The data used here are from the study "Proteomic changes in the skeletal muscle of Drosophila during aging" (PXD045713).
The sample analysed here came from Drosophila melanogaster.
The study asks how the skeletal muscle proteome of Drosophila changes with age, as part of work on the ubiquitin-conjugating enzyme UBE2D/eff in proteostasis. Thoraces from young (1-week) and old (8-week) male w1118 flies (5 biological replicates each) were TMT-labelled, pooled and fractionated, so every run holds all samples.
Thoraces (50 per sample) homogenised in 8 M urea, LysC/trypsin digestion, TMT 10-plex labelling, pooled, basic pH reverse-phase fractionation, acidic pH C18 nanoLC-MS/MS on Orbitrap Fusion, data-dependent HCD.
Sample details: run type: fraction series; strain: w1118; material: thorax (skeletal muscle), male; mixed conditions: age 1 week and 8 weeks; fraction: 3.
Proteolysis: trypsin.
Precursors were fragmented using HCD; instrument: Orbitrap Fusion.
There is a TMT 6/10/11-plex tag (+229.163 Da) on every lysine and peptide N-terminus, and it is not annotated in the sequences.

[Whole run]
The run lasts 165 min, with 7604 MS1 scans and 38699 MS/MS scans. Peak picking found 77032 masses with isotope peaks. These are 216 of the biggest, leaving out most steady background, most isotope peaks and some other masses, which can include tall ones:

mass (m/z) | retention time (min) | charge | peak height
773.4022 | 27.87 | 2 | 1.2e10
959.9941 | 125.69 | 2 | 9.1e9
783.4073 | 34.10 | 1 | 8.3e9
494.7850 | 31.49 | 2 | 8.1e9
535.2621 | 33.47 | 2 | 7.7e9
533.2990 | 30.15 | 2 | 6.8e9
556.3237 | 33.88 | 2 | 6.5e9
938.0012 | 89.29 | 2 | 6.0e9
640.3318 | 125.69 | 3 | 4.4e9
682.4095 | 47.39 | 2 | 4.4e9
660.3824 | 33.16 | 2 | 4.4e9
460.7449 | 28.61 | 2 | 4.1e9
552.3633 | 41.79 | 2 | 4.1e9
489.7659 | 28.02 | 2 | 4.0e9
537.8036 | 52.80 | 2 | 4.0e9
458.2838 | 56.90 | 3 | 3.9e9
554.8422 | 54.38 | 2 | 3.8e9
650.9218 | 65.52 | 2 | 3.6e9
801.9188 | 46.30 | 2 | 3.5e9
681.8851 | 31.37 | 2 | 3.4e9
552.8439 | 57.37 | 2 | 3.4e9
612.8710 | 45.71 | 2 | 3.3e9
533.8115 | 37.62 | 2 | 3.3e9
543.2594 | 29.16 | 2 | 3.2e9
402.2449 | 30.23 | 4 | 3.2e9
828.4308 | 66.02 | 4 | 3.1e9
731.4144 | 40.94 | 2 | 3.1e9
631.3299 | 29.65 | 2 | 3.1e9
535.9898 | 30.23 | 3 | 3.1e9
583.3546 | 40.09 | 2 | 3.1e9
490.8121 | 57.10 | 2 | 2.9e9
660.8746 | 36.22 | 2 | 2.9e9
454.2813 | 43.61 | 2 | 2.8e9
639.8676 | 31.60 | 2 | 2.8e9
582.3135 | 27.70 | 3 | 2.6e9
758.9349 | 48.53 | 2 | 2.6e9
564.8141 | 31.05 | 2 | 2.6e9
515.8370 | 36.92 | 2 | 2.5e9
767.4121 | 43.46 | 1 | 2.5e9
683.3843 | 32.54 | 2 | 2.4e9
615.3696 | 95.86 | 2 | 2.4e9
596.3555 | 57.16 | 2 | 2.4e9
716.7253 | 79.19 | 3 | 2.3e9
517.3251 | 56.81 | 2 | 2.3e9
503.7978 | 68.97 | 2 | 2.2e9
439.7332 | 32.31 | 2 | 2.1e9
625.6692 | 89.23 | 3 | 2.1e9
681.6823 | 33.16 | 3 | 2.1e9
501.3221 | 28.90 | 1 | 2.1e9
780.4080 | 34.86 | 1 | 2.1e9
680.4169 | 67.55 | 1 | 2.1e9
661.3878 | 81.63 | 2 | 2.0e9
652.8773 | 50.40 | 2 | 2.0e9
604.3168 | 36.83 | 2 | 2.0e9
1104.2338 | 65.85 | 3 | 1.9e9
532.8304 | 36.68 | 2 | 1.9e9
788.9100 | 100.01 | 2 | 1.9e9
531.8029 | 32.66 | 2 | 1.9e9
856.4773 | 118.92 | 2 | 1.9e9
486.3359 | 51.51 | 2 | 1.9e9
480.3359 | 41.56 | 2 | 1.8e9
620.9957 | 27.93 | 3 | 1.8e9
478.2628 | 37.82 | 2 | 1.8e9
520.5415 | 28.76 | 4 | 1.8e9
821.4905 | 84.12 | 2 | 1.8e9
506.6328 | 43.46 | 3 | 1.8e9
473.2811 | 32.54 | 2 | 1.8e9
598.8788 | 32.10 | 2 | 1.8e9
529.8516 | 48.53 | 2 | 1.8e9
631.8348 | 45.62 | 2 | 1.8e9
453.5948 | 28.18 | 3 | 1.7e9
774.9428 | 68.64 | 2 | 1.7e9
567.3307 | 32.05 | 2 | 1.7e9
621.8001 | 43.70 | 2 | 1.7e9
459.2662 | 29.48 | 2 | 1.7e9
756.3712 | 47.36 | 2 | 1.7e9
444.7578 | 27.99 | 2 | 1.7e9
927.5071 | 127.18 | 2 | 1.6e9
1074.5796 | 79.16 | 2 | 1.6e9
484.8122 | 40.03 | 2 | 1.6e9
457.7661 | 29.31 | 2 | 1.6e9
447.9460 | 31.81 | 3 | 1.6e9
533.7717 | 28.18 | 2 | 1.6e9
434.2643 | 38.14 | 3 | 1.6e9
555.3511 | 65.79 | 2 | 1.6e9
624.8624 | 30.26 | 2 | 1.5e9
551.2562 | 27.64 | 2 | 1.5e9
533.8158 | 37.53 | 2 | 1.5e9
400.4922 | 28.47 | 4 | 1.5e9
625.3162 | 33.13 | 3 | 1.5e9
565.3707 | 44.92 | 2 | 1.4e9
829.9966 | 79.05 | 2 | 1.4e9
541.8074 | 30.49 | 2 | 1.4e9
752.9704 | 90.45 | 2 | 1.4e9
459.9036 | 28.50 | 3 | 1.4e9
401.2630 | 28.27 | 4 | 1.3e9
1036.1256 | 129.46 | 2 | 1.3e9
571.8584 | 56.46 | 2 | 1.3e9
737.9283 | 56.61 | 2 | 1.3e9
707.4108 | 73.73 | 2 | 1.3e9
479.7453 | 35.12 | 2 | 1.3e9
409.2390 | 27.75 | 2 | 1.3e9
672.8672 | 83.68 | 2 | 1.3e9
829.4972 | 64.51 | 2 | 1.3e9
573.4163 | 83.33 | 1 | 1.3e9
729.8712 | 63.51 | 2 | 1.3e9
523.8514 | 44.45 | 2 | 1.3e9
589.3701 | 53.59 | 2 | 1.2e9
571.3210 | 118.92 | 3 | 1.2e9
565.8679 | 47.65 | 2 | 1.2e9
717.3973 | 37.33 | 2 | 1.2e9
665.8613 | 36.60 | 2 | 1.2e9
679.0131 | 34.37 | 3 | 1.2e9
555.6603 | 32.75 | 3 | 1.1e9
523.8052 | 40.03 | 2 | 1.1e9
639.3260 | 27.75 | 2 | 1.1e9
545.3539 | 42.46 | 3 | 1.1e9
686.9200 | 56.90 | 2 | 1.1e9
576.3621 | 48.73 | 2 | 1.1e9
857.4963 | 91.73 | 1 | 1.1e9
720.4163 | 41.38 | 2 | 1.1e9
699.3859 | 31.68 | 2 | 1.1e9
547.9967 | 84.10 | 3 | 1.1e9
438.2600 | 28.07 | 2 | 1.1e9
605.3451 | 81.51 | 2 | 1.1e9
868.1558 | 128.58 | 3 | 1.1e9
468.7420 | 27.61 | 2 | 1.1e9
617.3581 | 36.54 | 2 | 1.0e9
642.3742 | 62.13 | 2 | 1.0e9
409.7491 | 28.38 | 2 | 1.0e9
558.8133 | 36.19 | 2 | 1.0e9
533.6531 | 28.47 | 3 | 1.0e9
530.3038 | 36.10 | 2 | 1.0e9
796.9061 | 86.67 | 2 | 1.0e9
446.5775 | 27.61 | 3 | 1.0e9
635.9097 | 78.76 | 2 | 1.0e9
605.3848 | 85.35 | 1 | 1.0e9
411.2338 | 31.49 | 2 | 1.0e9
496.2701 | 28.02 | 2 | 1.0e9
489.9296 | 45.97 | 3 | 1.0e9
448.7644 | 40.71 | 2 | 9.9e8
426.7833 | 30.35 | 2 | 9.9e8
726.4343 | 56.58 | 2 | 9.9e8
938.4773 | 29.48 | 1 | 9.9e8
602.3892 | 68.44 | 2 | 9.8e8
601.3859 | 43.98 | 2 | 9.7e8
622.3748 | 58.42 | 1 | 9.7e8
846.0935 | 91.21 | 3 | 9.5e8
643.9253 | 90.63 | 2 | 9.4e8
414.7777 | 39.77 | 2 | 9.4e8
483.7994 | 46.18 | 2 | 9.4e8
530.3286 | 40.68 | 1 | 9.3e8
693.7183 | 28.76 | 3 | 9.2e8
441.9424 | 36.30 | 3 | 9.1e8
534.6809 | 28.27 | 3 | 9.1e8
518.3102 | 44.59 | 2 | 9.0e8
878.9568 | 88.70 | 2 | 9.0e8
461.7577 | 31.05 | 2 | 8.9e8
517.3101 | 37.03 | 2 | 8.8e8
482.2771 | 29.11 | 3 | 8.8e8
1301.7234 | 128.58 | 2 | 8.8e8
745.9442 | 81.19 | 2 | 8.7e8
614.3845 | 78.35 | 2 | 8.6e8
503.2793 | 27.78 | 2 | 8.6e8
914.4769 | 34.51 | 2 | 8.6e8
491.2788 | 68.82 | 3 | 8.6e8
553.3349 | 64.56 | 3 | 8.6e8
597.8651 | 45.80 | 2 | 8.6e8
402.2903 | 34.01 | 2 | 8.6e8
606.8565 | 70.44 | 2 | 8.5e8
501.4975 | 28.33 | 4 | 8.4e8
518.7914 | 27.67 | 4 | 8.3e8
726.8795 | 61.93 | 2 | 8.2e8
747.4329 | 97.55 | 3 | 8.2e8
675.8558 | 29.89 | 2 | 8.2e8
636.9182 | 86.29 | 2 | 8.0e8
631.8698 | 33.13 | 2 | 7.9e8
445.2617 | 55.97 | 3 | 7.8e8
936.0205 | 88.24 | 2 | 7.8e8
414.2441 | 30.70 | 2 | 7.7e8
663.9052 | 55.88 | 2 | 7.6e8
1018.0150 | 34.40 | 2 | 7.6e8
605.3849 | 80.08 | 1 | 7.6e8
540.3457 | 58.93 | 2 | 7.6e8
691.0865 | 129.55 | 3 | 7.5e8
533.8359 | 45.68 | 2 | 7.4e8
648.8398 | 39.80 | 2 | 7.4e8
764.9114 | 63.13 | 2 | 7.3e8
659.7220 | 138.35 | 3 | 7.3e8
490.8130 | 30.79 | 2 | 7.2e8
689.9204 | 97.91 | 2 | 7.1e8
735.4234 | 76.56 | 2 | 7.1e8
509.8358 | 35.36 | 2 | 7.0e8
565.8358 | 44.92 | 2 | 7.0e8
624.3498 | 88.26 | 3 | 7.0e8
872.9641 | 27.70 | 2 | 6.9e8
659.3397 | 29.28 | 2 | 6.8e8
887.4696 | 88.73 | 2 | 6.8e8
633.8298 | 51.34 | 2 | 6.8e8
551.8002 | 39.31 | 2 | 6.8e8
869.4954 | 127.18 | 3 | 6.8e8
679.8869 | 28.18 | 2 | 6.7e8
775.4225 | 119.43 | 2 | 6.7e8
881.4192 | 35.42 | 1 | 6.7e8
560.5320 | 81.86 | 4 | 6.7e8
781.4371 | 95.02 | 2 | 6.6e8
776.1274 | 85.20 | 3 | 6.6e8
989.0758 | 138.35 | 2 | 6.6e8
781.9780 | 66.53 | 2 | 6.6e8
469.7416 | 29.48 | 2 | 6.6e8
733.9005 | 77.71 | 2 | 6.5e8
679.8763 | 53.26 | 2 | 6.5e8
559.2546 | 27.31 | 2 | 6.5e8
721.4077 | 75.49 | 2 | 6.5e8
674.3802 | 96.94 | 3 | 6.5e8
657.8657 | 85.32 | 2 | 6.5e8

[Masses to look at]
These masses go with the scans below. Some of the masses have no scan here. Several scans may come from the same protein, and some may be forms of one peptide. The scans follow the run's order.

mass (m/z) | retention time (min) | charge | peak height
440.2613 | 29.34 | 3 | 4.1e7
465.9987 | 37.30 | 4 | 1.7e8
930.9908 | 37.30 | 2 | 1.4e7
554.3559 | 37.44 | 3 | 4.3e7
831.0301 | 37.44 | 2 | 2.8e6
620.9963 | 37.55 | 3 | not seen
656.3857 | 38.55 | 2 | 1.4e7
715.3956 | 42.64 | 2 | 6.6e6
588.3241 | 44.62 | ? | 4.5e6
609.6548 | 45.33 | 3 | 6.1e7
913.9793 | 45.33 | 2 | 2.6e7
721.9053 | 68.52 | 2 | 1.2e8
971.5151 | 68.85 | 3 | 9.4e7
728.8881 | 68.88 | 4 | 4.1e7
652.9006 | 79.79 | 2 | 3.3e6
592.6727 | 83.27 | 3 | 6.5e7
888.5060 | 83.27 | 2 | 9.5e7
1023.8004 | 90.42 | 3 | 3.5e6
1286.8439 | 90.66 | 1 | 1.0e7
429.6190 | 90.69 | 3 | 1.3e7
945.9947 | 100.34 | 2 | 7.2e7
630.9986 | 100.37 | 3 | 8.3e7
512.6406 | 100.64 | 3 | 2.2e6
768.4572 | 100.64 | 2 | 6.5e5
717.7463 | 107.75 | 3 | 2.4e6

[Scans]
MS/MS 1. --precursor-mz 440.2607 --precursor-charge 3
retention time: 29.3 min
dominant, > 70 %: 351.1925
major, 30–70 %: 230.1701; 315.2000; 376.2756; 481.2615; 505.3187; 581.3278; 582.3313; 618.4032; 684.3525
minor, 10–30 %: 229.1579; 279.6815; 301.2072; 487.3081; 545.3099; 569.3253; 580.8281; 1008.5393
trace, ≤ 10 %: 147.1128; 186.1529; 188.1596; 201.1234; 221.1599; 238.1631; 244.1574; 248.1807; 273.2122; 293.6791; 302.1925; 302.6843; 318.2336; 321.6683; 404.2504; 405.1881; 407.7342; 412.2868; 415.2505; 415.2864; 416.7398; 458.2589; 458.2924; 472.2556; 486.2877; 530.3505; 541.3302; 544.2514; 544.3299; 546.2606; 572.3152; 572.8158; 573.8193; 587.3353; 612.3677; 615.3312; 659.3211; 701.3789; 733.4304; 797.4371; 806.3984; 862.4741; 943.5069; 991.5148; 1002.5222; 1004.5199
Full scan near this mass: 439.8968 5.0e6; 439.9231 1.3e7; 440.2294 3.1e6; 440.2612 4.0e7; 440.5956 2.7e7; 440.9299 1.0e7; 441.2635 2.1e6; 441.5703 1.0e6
Top hit: AREDLEK
Posterior probability: 99%
From: Spectrin alpha chain (alpha-Spec, P13395)
Peak annotations: 229.16 (b2^2), 230.17 (cleaved tag), 244.16 (y2-18^2), 273.21 (a1), 293.68 (b3^2), 301.21 (b1), 351.19 (b4^2), 376.28 (y1), 407.73 (b5^2), 472.26 (b6^2), 487.31 (y2-18), 505.32 (y2), 569.33 (b3-17), 618.40 (y3), 684.35 (b4-17), 701.38 (b4), 733.43 (y4), 797.44 (b5-17), 862.47 (y5), 943.51 (b6)

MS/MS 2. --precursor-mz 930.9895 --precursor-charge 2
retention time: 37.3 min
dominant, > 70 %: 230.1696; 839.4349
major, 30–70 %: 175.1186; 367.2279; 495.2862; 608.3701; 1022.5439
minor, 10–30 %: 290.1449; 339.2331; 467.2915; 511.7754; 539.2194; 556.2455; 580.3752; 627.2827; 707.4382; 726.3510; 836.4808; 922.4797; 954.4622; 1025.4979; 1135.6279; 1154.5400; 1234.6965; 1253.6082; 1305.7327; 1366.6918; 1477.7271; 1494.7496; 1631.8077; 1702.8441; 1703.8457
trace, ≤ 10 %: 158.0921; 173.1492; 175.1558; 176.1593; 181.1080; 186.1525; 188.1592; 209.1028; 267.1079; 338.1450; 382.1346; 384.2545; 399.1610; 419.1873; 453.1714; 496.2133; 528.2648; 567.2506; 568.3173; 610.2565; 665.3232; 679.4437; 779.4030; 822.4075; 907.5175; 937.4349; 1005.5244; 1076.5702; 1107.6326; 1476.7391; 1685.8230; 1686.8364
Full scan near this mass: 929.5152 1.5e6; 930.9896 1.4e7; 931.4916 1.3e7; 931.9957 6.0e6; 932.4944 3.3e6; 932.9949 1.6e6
Top hit: HQLVEADIVAHEDR
Posterior probability: 99%
From: Spectrin alpha chain (alpha-Spec, P13395)
Peak annotations: 158.09 (y1-17), 175.12 (y1), 181.11 (int. AH-28), 209.10 (int. AH), 230.17 (cleaved tag), 267.11 (int. HE), 290.14 (y2), 338.15 (int. AHE), 339.23 (a1), 367.23 (b1), 382.13 (int. HED), 419.19 (y3), 453.17 (int. AHED), 467.29 (a2), 495.29 (b2), 511.78 (b7^2), 539.22 (y4-17), 556.25 (y4), 568.32 (b8^2), 580.38 (a3), 608.37 (b3), 610.26 (y5-17), 627.28 (y5), 679.44 (a4), 707.44 (b4), 726.35 (y6), 822.41 (y7-17), 836.48 (b5), 839.43 (y7), 907.52 (b6), 922.48 (precursor-17^2), 937.43 (y8-17), 954.46 (y8), 1005.52 (b7-17), 1022.54 (b7), 1025.50 (y9), 1107.63 (a8), 1135.63 (b8), 1154.54 (y10), 1234.70 (b9), 1253.61 (y11), 1305.73 (b10), 1366.69 (y12), 1476.74 (y13-18), 1477.73 (y13-17), 1494.75 (y13)

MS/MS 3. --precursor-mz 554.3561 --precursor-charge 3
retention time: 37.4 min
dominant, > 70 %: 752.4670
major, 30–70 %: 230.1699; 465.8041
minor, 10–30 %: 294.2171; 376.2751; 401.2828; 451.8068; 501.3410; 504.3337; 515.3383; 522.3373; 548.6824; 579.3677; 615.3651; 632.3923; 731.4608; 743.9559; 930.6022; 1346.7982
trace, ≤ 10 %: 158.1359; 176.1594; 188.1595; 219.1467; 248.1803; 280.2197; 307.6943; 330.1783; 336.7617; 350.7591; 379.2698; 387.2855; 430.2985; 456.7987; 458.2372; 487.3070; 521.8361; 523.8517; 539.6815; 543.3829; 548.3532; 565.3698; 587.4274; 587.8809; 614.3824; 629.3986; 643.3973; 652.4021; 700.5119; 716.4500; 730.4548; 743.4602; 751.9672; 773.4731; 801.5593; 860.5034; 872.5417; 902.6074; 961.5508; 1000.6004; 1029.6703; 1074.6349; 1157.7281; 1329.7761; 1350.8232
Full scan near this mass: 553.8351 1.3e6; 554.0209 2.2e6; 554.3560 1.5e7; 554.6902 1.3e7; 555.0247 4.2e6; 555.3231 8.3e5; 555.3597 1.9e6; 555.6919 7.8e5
Top hit: KLTEVQQK
Posterior probability: 99%
From: Accessory gland protein Acp36DE (Acp36DE, Q9V3R1)
Peak annotations: 230.17 (cleaved tag), 294.22 (b1^2), 350.76 (b2^2), 376.28 (y1), 401.28 (b3^2), 456.80 (b4-18^2), 465.80 (b4^2), 487.31 (y2-17), 504.33 (y2), 515.34 (b5^2), 548.35 (precursor-18^3), 548.68 (precursor-17^3), 579.37 (b6^2), 587.43 (b1), 614.38 (y3-18), 615.37 (y3-17), 632.39 (y3), 643.40 (b7^2), 700.51 (b2), 731.46 (y4), 801.56 (b3), 860.50 (y5), 902.61 (a4), 930.60 (b4), 961.55 (y6), 1029.67 (b5), 1074.63 (y7), 1157.73 (b6)

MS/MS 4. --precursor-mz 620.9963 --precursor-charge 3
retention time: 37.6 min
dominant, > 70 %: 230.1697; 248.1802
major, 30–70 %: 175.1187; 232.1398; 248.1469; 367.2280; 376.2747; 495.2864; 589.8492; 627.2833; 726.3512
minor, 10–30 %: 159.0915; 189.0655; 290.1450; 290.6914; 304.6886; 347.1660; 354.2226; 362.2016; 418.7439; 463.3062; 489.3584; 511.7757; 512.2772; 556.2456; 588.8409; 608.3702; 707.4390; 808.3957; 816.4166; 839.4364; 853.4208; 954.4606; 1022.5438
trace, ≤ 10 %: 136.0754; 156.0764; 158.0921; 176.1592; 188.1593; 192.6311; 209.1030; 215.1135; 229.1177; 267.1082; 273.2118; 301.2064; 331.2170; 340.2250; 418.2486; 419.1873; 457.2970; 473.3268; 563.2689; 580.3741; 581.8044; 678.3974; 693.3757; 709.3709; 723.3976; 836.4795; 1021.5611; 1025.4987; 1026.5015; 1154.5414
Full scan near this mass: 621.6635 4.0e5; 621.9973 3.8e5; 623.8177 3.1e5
The same neutral mass as scan 2, at another charge and at about the same time. Shared peaks include that scan's y3, y4, y5, y6, y7, y8, y9 and y10.
Top hit: HQLVEADIVAHEDR
Posterior probability: 99%
From: Spectrin alpha chain (alpha-Spec, P13395)
Peak annotations: 158.09 (y1-17), 175.12 (y1), 209.10 (int. AH), 229.12 (int. VE), 230.17 (cleaved tag), 248.15 (b2^2), 267.11 (int. HE), 290.15 (y2), 304.69 (b3^2), 354.22 (b4^2), 367.23 (b1), 418.74 (b5^2), 419.19 (y3), 495.29 (b2), 511.78 (b7^2), 512.28 (b7^2+i), 556.25 (y4), 580.37 (a3), 608.37 (b3), 627.28 (y5), 707.44 (b4), 726.35 (y6), 836.48 (b5), 839.44 (y7), 954.46 (y8), 1022.54 (b7), 1025.50 (y9), 1026.50 (y9+i), 1154.54 (y10)

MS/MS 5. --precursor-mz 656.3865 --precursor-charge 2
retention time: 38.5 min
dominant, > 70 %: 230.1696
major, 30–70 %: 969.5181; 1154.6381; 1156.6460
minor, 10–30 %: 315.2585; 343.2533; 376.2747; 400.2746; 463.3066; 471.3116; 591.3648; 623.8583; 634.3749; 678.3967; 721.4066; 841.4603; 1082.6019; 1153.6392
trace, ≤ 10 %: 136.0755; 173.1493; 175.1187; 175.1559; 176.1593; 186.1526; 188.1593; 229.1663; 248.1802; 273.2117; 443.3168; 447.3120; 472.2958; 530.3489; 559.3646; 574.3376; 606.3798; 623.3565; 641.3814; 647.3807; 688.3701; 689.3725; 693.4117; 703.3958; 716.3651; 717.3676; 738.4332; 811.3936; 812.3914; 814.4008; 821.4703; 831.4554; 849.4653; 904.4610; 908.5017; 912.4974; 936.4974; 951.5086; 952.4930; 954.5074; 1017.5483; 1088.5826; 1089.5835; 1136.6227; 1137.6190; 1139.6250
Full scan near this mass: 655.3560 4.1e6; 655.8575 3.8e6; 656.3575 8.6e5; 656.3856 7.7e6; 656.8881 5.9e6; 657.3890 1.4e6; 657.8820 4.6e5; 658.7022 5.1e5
Top hit: IGAYSQSK
Posterior probability: 99%
From: NADP-retinol dehydrogenase (Dmel\CG2065, Q7JYX2)
Peak annotations: 136.08 (Y immonium), 230.17 (cleaved tag), 315.26 (a1), 343.25 (b1), 376.27 (y1), 400.27 (b2), 443.32 (a3), 463.31 (y2), 471.31 (b3), 574.34 (y3-17), 591.36 (y3), 606.38 (a4), 634.37 (b4), 647.38 (precursor-18^2), 678.40 (y4), 693.41 (a5), 703.40 (b5-18), 721.41 (b5), 821.47 (a6), 831.46 (b6-18), 841.46 (y5), 849.47 (b6), 908.50 (a7), 912.50 (y6), 936.50 (b7), 951.51 (y7-18), 952.49 (y7-17), 969.52 (y7)

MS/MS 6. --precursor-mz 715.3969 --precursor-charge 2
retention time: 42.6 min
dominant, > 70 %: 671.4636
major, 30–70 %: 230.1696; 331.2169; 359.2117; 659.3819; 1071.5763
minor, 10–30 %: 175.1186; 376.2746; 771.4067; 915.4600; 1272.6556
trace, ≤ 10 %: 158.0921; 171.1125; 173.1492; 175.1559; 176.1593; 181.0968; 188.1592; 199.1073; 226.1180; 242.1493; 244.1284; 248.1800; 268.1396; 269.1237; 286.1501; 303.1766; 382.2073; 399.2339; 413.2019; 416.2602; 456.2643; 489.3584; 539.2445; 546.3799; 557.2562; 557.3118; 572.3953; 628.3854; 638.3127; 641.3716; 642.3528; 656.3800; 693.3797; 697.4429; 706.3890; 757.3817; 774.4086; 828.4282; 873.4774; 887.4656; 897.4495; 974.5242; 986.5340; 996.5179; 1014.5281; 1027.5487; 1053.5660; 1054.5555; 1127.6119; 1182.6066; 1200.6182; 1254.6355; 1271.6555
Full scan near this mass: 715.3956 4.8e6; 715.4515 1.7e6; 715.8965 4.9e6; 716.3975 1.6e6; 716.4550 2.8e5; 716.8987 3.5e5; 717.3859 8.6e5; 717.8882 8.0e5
Top hit: EPTVDGSVLQR
Posterior probability: 99%
From: Protein tolkin (tok, Q9VC47)
Peak annotations: 158.09 (y1-17), 171.11 (int. PT-28), 175.12 (y1), 181.10 (int. PT-18), 199.11 (int. PT), 226.12 (int. GSV-18), 230.17 (cleaved tag), 242.15 (int. LQ), 244.13 (int. GSV), 286.15 (y2-17), 303.18 (y2), 331.22 (a1), 359.21 (b1), 399.23 (y3-17), 413.20 (int. PTVD), 416.26 (y3), 456.26 (b2), 557.26 (int. PTVDGS), 557.31 (b3), 628.39 (a4), 641.37 (y6-18), 642.35 (y6-17), 656.38 (b4), 659.38 (y6), 706.39 (precursor-18^2), 757.38 (y7-17), 771.41 (b5), 774.41 (y7), 828.43 (b6), 873.48 (y8), 887.47 (a7), 897.45 (b7-18), 915.46 (b7), 974.52 (y9), 986.53 (a8), 996.52 (b8-18), 1014.53 (b8), 1053.57 (y10-18), 1054.56 (y10-17), 1071.58 (y10), 1127.61 (b9)

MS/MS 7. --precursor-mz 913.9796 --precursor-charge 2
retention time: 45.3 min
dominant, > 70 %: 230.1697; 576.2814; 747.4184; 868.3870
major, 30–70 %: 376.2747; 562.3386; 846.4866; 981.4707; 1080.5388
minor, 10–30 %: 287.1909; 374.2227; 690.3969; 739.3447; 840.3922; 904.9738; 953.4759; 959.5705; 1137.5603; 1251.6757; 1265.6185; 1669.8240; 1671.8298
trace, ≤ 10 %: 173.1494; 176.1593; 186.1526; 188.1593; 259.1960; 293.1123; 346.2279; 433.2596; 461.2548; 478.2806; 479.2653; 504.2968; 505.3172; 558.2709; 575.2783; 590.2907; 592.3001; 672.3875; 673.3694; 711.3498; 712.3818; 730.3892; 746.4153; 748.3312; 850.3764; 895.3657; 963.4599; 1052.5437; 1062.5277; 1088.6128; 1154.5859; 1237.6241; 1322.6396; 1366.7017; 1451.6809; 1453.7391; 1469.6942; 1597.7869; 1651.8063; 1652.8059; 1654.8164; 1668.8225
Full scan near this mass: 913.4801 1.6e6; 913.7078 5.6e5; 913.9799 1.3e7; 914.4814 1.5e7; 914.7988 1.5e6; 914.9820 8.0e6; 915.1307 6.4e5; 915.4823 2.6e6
Top hit: GSSDYELVGQGEK
Posterior probability: 99%
From: Dynactin subunit 2 (DCTN2-p50, Q7K2D2)
Peak annotations: 230.17 (cleaved tag), 259.20 (a1), 287.19 (b1), 293.11 (int. YE), 346.23 (a2), 374.22 (b2), 376.27 (y1), 433.26 (a3), 461.25 (b3), 505.32 (y2), 558.27 (b4-18), 562.34 (y3), 576.28 (b4), 672.39 (y4-18), 673.37 (y4-17), 690.40 (y4), 711.35 (a5), 730.39 (y5-17), 739.34 (b5), 747.42 (y5), 840.39 (a6), 846.49 (y6), 850.38 (b6-18), 868.39 (b6), 904.97 (precursor-18^2), 953.48 (a7), 959.57 (y7), 963.46 (b7-18), 981.47 (b7), 1052.54 (a8), 1062.53 (b8-18), 1080.54 (b8), 1088.61 (y8), 1137.56 (b9), 1237.62 (a10), 1251.68 (y9), 1265.62 (b10), 1322.64 (b11), 1366.70 (y10), 1451.68 (b12), 1453.74 (y11)

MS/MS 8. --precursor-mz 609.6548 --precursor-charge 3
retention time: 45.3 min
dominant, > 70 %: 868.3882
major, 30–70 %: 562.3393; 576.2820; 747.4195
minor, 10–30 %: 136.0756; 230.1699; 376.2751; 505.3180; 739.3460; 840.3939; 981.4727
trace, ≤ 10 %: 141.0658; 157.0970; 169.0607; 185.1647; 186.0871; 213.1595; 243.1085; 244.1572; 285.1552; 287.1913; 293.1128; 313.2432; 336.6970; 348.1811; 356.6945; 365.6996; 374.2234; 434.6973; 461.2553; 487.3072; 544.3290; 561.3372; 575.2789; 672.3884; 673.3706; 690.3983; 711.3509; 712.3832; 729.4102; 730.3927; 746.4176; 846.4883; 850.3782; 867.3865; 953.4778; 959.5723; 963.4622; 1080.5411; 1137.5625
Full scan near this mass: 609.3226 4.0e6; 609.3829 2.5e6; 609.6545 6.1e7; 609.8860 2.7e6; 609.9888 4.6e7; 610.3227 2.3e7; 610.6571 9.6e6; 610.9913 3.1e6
Same neutral mass as scan 7, at another charge and at about the same time. The peaks in common include scan 7's b9, y1, y2, y3, y4, y5, y6 and y7.
Top hit: GSSDYELVGQGEK
Posterior probability: 99%
From: Dynactin subunit 2 (DCTN2-p50, Q7K2D2)
Peak annotations: 136.08 (Y immonium), 157.10 (int. VG), 185.16 (int. LV-28), 186.09 (int. GQ), 213.16 (int. LV), 230.17 (cleaved tag), 243.11 (int. GQG), 244.16 (y2-18^2), 285.16 (int. VGQ), 287.19 (b1), 293.11 (int. YE), 336.70 (y4-18^2), 365.70 (y5-17^2), 374.22 (b2), 376.28 (y1), 461.26 (b3), 487.31 (y2-18), 505.32 (y2), 544.33 (y3-18), 562.34 (y3), 576.28 (b4), 672.39 (y4-18), 673.37 (y4-17), 690.40 (y4), 711.35 (a5), 729.41 (y5-18), 730.39 (y5-17), 739.35 (b5), 747.42 (y5), 840.39 (a6), 846.49 (y6), 850.38 (b6-18), 868.39 (b6), 953.48 (a7), 959.57 (y7), 963.46 (b7-18), 981.47 (b7), 1080.54 (b8), 1137.56 (b9)

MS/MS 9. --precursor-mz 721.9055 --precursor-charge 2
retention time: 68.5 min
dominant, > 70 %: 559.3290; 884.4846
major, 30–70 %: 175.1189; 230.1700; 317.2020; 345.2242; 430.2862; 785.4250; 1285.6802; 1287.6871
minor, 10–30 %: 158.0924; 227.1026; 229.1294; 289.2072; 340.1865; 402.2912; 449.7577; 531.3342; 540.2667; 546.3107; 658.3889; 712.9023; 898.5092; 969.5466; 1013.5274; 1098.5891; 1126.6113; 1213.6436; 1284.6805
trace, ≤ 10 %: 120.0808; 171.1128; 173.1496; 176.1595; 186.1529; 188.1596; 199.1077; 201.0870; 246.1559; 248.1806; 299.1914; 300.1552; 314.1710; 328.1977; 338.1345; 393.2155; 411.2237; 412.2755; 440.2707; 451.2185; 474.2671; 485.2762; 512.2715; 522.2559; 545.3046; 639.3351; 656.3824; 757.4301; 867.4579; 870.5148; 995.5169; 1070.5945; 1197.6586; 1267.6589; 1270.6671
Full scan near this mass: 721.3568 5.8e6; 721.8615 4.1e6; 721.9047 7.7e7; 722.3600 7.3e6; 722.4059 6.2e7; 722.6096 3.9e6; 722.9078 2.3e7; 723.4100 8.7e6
Top hit: SLEPELAEVAR
Posterior probability: 99%
From: SD04017p (Dmel\CG1902, Q7K1M4)
Peak annotations: 158.09 (y1-17), 171.11 (int. VA), 175.12 (y1), 199.11 (int. EP-28), 201.09 (int. AE), 227.10 (int. EP), 229.13 (y2-17), 230.17 (cleaved tag), 246.16 (y2), 289.21 (a1), 300.16 (int. AEV), 314.17 (int. ELA), 317.20 (b1), 328.20 (y3-17), 340.19 (int. LEP), 345.22 (y3), 402.29 (a2), 411.22 (int. PELA), 412.28 (b2-18), 430.29 (b2), 474.27 (y4), 531.33 (a3), 540.27 (int. PELAE), 545.30 (y5), 559.33 (b3), 639.34 (int. PELAEV), 656.38 (b4), 658.39 (y6), 712.90 (precursor-18^2), 757.43 (a5), 785.43 (b5), 867.46 (y8-17), 870.51 (a6), 884.48 (y8), 898.51 (b6), 969.55 (b7), 995.52 (y9-18), 1013.53 (y9), 1070.59 (a8), 1098.59 (b8), 1126.61 (y10), 1197.66 (b9)

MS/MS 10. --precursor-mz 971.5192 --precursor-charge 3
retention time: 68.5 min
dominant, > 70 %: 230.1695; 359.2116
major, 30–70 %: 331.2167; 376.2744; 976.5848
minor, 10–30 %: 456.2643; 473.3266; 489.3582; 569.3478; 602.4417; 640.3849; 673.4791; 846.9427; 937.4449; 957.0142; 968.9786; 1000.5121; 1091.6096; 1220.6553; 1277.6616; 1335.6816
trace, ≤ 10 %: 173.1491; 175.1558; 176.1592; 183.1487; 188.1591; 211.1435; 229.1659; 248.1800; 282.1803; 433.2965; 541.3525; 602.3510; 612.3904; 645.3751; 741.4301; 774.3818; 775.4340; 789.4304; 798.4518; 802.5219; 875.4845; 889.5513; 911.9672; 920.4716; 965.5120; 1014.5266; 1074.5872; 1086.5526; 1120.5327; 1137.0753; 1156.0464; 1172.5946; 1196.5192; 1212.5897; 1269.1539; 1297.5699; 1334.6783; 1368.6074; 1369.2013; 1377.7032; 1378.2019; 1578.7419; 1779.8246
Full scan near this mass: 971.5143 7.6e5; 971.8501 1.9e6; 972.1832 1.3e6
Top hit: EPIATGSDYGKDEDSSEALLK
Posterior probability: 99%
From: Spectrin alpha chain (alpha-Spec, P13395)
Peak annotations: 183.15 (int. PI-28), 211.14 (int. PI), 230.17 (cleaved tag), 282.18 (int. PIA), 331.22 (a1), 359.21 (b1), 376.27 (y1), 456.26 (b2), 489.36 (y2), 541.35 (a3), 569.35 (b3), 602.44 (y3), 612.39 (a4), 640.38 (b4), 673.48 (y4), 741.43 (b5), 789.43 (b11^2), 798.45 (b6), 802.52 (y5), 846.94 (b12^2), 875.48 (y12^2), 889.55 (y6), 957.01 (y13^2), 965.51 (precursor-18^3), 968.98 (b14^2), 976.58 (y7), 1000.51 (b8), 1014.53 (y14^2), 1074.59 (y8-17), 1086.55 (y16^2), 1091.61 (y8), 1120.53 (b17^2), 1137.08 (y17^2), 1156.05 (b18^2), 1172.59 (y18^2), 1212.59 (b19^2), 1220.66 (y9), 1277.66 (y20^2), 1335.68 (y10)

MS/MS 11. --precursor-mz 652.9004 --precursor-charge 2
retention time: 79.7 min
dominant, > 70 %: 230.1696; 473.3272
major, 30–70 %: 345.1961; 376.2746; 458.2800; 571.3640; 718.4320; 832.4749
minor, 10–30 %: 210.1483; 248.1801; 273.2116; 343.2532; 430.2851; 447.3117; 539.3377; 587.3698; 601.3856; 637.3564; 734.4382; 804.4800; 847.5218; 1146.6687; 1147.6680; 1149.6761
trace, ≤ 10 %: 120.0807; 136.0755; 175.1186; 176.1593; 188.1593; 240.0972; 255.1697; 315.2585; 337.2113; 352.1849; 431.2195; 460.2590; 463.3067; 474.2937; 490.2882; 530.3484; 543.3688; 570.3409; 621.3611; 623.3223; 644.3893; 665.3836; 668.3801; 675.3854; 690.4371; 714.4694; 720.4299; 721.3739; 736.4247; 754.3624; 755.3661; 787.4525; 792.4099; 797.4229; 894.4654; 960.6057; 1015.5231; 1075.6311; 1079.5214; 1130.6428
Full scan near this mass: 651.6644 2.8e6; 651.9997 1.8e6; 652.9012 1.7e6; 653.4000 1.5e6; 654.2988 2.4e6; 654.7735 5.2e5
Top hit: DILFNPK
Posterior probability: 99%
From: Integrator complex subunit 3 (IntS3, Q7PLS8)
Peak annotations: 120.08 (F immonium), 230.17 (cleaved tag), 345.20 (b1), 376.27 (y1), 430.29 (a2), 458.28 (b2), 473.33 (y2), 543.37 (a3), 570.34 (y3-17), 571.36 (b3), 587.37 (y3), 644.39 (precursor-17^2), 690.44 (a4), 718.43 (b4), 734.44 (y4), 804.48 (a5), 832.47 (b5), 847.52 (y5), 960.61 (y6)

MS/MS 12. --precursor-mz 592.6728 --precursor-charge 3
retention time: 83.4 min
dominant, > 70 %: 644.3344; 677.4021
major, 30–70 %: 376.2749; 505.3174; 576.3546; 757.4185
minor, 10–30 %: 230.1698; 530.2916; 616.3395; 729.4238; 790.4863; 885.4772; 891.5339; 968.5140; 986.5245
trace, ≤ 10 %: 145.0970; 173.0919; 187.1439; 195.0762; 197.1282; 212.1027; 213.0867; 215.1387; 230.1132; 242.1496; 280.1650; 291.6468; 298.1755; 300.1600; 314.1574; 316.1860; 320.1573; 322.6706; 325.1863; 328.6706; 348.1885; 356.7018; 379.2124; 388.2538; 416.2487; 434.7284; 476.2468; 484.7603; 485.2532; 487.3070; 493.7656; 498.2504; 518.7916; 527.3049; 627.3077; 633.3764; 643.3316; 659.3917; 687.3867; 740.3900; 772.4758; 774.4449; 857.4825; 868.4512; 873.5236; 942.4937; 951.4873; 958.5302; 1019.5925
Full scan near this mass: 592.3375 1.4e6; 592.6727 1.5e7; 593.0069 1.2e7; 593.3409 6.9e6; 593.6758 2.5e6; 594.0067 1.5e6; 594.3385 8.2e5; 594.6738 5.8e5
Top hit: WNNLQTLTAEK
Posterior probability: 99%
From: Spectrin alpha chain (alpha-Spec, P13395)
Peak annotations: 145.10 (int. TA-28), 173.09 (int. TA), 187.14 (int. TL-28), 197.13 (int. TL-18), 212.10 (int. QT-18), 215.14 (int. TL), 230.11 (int. QT), 230.17 (cleaved tag), 242.15 (int. LQ), 280.17 (y3-17^2), 298.18 (int. TLT-18), 316.19 (int. TLT), 376.27 (y1), 388.25 (a1), 416.25 (b1), 487.31 (y2-18), 505.32 (y2), 530.29 (b2), 576.35 (y3), 616.34 (a3), 627.31 (b3-17), 644.33 (b3), 659.39 (y4-18), 677.40 (y4), 729.42 (a4), 740.39 (b4-17), 757.42 (b4), 772.48 (y5-18), 790.49 (y5), 857.48 (a5), 868.45 (b5-17), 873.52 (y6-18), 885.48 (b5), 891.53 (y6), 958.53 (a6), 968.51 (b6-18), 986.52 (b6), 1019.59 (y7)

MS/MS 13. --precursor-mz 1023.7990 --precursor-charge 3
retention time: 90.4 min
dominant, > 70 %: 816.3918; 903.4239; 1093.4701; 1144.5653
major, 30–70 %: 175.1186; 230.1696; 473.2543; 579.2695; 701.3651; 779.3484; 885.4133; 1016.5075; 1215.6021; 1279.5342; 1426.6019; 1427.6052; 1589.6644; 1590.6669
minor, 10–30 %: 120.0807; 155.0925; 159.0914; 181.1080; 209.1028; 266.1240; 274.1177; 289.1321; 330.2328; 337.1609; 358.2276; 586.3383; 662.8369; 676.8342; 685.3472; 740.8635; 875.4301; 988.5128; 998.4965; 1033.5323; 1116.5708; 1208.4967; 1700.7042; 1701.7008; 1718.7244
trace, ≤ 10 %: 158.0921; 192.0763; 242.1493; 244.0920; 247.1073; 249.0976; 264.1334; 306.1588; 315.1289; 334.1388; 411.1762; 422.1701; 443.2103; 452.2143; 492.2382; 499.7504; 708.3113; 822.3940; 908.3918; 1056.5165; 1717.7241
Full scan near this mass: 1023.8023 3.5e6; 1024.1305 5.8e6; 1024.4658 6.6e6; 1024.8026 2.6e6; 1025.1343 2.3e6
Top hit: QDLDDSLQAHQYFADANEAESWMR
Posterior probability: 99%
From: Spectrin alpha chain (alpha-Spec, P13395)
Peak annotations: 120.08 (F immonium), 158.09 (y1-17), 159.09 (W immonium), 175.12 (y1), 181.11 (int. AH-28), 209.10 (int. AH), 230.17 (cleaved tag), 242.15 (int. LQ), 244.09 (int. NE), 266.12 (int. HQ), 274.12 (int. SW), 289.13 (y2-17), 306.16 (y2), 315.13 (int. ANE), 330.23 (a1), 334.14 (int. FAD), 337.16 (int. QAH), 358.23 (b1), 473.25 (b2), 492.24 (y3), 579.27 (y4), 586.34 (b3), 676.83 (b10^2), 701.37 (b4), 708.31 (y5), 740.86 (b11^2), 779.35 (y6), 816.39 (b5), 822.39 (b12^2), 875.43 (a6), 885.41 (b6-18), 903.42 (b6), 908.39 (y7), 988.51 (a7), 998.50 (b7-18), 1016.51 (b7), 1093.47 (y9), 1116.57 (a8), 1144.57 (b8), 1208.50 (y10), 1215.60 (b9), 1279.53 (y11), 1426.60 (y12), 1427.61 (y12+i), 1589.66 (y13), 1590.67 (y13+i), 1700.70 (y14-17), 1701.70 (y14-17+i), 1717.72 (y14), 1718.72 (y14+i)

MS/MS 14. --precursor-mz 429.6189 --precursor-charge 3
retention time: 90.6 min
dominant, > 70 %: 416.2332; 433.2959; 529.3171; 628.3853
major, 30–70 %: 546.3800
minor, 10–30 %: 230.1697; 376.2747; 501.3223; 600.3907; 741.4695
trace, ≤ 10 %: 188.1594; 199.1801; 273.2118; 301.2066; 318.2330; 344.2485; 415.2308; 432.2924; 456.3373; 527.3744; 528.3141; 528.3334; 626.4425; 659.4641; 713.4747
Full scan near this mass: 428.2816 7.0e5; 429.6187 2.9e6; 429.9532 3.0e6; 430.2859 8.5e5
Top hit: ADLVILGK
Posterior probability: 99%
From: Electron transfer flavoprotein subunit beta (Etfb, Q8MR58)
Peak annotations: 230.17 (cleaved tag), 273.21 (a1), 301.21 (b1), 376.27 (y1), 416.23 (b2), 433.30 (y2), 501.32 (a3), 529.32 (b3), 546.38 (y3), 600.39 (a4), 628.39 (b4), 659.46 (y4), 713.47 (a5), 741.47 (b5)

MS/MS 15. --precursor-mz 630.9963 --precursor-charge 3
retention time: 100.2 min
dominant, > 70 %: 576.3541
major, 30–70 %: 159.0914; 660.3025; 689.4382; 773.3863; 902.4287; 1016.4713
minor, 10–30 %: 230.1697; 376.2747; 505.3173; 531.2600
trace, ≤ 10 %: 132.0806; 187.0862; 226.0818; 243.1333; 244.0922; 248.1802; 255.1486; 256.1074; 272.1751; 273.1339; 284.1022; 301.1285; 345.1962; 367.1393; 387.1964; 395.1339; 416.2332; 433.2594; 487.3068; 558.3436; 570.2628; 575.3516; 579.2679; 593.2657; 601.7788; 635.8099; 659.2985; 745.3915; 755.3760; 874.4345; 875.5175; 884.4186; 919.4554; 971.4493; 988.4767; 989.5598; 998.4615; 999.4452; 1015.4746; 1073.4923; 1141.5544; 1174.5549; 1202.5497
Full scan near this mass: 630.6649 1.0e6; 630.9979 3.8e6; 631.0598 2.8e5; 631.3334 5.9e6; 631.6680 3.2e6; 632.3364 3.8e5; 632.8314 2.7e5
Top hit: DADEIENWIAEK
Posterior probability: 99%
From: Spectrin alpha chain (alpha-Spec, P13395)
Peak annotations: 159.09 (W immonium), 226.08 (int. EN-18), 230.17 (cleaved tag), 243.13 (int. EI), 244.09 (int. EN), 273.13 (int. NW-28), 301.13 (int. NW), 345.20 (b1), 376.27 (y1), 416.23 (b2), 487.31 (y2-18), 505.32 (y2), 531.26 (b3), 558.34 (y3-18), 576.35 (y3), 660.30 (b4), 689.44 (y4), 745.39 (a5), 755.38 (b5-18), 773.39 (b5), 874.43 (a6), 875.52 (y5), 884.42 (b6-18), 902.43 (b6), 988.48 (a7), 989.56 (y6), 998.46 (b7-18), 999.45 (b7-17), 1016.47 (b7), 1174.55 (a8), 1202.55 (b8)

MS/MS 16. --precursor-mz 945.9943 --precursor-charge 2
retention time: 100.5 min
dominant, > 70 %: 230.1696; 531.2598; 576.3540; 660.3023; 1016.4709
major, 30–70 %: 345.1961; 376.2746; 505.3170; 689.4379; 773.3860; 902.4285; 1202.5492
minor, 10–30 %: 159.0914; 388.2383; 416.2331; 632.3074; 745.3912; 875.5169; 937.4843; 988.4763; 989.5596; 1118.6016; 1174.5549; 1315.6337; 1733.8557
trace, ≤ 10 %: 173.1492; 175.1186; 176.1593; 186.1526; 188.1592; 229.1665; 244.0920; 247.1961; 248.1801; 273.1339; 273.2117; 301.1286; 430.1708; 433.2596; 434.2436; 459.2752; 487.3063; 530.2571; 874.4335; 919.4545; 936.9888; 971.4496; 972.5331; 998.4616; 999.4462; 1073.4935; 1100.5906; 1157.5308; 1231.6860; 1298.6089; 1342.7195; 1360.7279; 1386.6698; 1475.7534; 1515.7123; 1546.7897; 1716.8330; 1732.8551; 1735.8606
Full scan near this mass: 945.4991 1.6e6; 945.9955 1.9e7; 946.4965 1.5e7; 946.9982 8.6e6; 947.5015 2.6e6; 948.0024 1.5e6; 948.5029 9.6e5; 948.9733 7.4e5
Same neutral mass as scan 15, in a different charge state and at about the same time. The peaks in common include scan 15's b7, b8, y1, y2, y3, y4, y5 and y6.
Top hit: DADEIENWIAEK
Posterior probability: 99%
From: Spectrin alpha chain (alpha-Spec, P13395)
Peak annotations: 159.09 (W immonium), 230.17 (cleaved tag), 244.09 (int. EN), 273.13 (int. NW-28), 301.13 (int. NW), 345.20 (b1), 376.27 (y1), 388.24 (a2), 416.23 (b2), 430.17 (int. ENW), 487.31 (y2-18), 505.32 (y2), 531.26 (b3), 576.35 (y3), 632.31 (a4), 660.30 (b4), 689.44 (y4), 745.39 (a5), 773.39 (b5), 874.43 (a6), 875.52 (y5), 902.43 (b6), 936.99 (precursor-18^2), 937.48 (precursor-17^2), 972.53 (y6-17), 988.48 (a7), 989.56 (y6), 998.46 (b7-18), 999.45 (b7-17), 1016.47 (b7), 1100.59 (y7-18), 1118.60 (y7), 1174.55 (a8), 1202.55 (b8), 1231.69 (y8), 1298.61 (b9-17), 1315.63 (b9), 1342.72 (y9-18), 1360.73 (y9), 1386.67 (b10), 1475.75 (y10), 1515.71 (b11), 1546.79 (y11)

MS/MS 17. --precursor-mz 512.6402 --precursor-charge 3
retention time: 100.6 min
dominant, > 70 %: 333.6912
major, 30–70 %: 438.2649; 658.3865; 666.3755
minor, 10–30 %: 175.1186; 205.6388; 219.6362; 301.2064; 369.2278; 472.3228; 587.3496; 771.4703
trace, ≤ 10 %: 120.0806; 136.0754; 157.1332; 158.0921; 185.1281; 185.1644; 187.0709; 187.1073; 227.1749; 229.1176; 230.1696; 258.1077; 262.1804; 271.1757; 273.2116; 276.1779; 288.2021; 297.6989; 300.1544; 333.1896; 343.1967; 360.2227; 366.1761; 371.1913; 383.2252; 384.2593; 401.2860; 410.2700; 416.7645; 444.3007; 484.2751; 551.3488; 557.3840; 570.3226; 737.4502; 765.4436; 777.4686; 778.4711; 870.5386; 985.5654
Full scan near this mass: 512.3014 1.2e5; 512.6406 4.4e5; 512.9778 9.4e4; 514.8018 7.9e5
Top hit: AHLDVLADALLR
Posterior probability: 99%
From: GH16255p (jeb, Q95NU8)
Peak annotations: 157.13 (int. LA-28), 158.09 (y1-17), 175.12 (y1), 185.13 (int. LA), 187.07 (int. AD), 219.64 (b2^2), 227.17 (int. LL), 229.12 (int. LD), 230.17 (cleaved tag), 258.11 (int. ADA), 271.18 (y2-17), 273.21 (a1), 276.18 (b3^2), 288.20 (y2), 300.15 (int. LAD), 301.21 (b1), 333.69 (b4^2), 366.18 (int. HLD), 371.19 (int. LADA), 383.23 (b5^2), 384.26 (y3-17), 401.29 (y3), 410.27 (a2), 438.26 (b2), 472.32 (y4), 551.35 (b3), 570.32 (y5-17), 587.35 (y5), 658.39 (y6), 666.38 (b4), 737.45 (a5), 765.44 (b5), 771.47 (y7), 870.54 (y8), 985.57 (y9)

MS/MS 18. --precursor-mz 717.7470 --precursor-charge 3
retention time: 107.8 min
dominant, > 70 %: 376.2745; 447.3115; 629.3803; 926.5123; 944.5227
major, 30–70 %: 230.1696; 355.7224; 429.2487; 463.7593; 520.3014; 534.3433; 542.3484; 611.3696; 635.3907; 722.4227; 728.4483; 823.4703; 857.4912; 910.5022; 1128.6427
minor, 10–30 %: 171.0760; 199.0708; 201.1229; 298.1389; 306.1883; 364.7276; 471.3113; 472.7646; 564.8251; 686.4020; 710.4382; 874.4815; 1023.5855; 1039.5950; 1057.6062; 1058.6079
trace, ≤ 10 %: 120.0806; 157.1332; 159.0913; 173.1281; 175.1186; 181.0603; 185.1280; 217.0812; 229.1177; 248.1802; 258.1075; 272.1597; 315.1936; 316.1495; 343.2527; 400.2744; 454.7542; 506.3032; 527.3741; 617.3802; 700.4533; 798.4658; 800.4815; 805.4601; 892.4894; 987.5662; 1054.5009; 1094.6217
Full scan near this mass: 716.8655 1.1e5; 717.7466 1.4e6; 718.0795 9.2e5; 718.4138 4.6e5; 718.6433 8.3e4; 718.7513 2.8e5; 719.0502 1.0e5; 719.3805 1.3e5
Top hit: GLAASVESLALSTSTSAK
Posterior probability: 99%
From: Vacuolar fusion protein MON1 homolog (Mon1, Q9VR38)
Peak annotations: 157.13 (int. LA-28), 173.13 (int. SL-28), 185.13 (int. LA), 199.07 (int. ES-18), 201.12 (int. SL), 217.08 (int. ES), 229.12 (int. VE), 230.17 (cleaved tag), 272.16 (int. SLA), 298.14 (int. SVE-18), 316.15 (int. SVE), 376.27 (y1), 400.27 (b2), 447.31 (y2), 471.31 (b3), 534.34 (y3), 542.35 (b4), 611.37 (b5-18), 617.38 (y4-18), 629.38 (b5), 635.39 (y4), 700.45 (a6), 710.44 (b6-18), 722.42 (y5), 728.45 (b6), 823.47 (y6), 857.49 (b7), 892.49 (y7-18), 910.50 (y7), 926.51 (b8-18), 944.52 (b8), 1023.59 (y8), 1039.60 (b9-18), 1057.61 (b9), 1058.61 (b9+i), 1094.62 (y9), 1128.64 (b10)

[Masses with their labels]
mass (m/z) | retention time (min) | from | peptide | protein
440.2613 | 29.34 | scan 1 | AREDLEK | alpha-Spec
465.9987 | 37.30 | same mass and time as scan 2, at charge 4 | HQLVEADIVAHEDR | alpha-Spec
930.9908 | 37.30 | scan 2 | HQLVEADIVAHEDR | alpha-Spec
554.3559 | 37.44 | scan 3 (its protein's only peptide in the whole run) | KLTEVQQK | Acp36DE (rests on one peptide)
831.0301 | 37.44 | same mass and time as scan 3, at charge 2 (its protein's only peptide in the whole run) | KLTEVQQK | Acp36DE (rests on one peptide)
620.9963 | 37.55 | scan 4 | HQLVEADIVAHEDR | alpha-Spec
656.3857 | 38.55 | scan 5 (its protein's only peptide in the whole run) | IGAYSQSK | NADP-retinol dehydrogenase (Q7JYX2) (rests on one peptide)
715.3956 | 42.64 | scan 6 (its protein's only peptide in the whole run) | EPTVDGSVLQR | tok (rests on one peptide)
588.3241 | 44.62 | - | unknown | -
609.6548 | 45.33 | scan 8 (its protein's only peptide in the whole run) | GSSDYELVGQGEK | DCTN2-p50 (rests on one peptide)
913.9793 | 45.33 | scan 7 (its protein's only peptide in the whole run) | GSSDYELVGQGEK | DCTN2-p50 (rests on one peptide)
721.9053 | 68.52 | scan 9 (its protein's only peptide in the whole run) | SLEPELAEVAR | SD04017p (Q7K1M4) (rests on one peptide)
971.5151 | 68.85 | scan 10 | EPIATGSDYGKDEDSSEALLK | alpha-Spec
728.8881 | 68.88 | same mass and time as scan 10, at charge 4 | EPIATGSDYGKDEDSSEALLK | alpha-Spec
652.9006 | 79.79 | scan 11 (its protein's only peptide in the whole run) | DILFNPK | IntS3 (rests on one peptide)
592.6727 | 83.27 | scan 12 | WNNLQTLTAEK | alpha-Spec
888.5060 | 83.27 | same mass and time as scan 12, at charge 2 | WNNLQTLTAEK | alpha-Spec
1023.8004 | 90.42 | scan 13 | QDLDDSLQAHQYFADANEAESWMR | alpha-Spec
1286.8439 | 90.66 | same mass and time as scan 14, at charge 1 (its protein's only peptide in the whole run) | ADLVILGK | Etfb (rests on one peptide)
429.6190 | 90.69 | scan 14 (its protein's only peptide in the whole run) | ADLVILGK | Etfb (rests on one peptide)
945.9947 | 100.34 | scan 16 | DADEIENWIAEK | alpha-Spec
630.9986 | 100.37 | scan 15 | DADEIENWIAEK | alpha-Spec
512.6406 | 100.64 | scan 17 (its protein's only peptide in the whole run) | AHLDVLADALLR | jeb (rests on one peptide)
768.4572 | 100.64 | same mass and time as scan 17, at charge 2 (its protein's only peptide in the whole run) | AHLDVLADALLR | jeb (rests on one peptide)
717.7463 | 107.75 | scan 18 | GLAASVESLALSTSTSAK | Mon1

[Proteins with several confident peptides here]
- Scans 1, 2, 4, 10, 12, 13, 15 and 16: 6 peptides of Spectrin alpha chain (alpha-Spec, P13395). These scans cover residues 887-910, 913-933, 1163-1173, 1374-1380, 1507-1518 and 1648-1661 of its 2415 residues.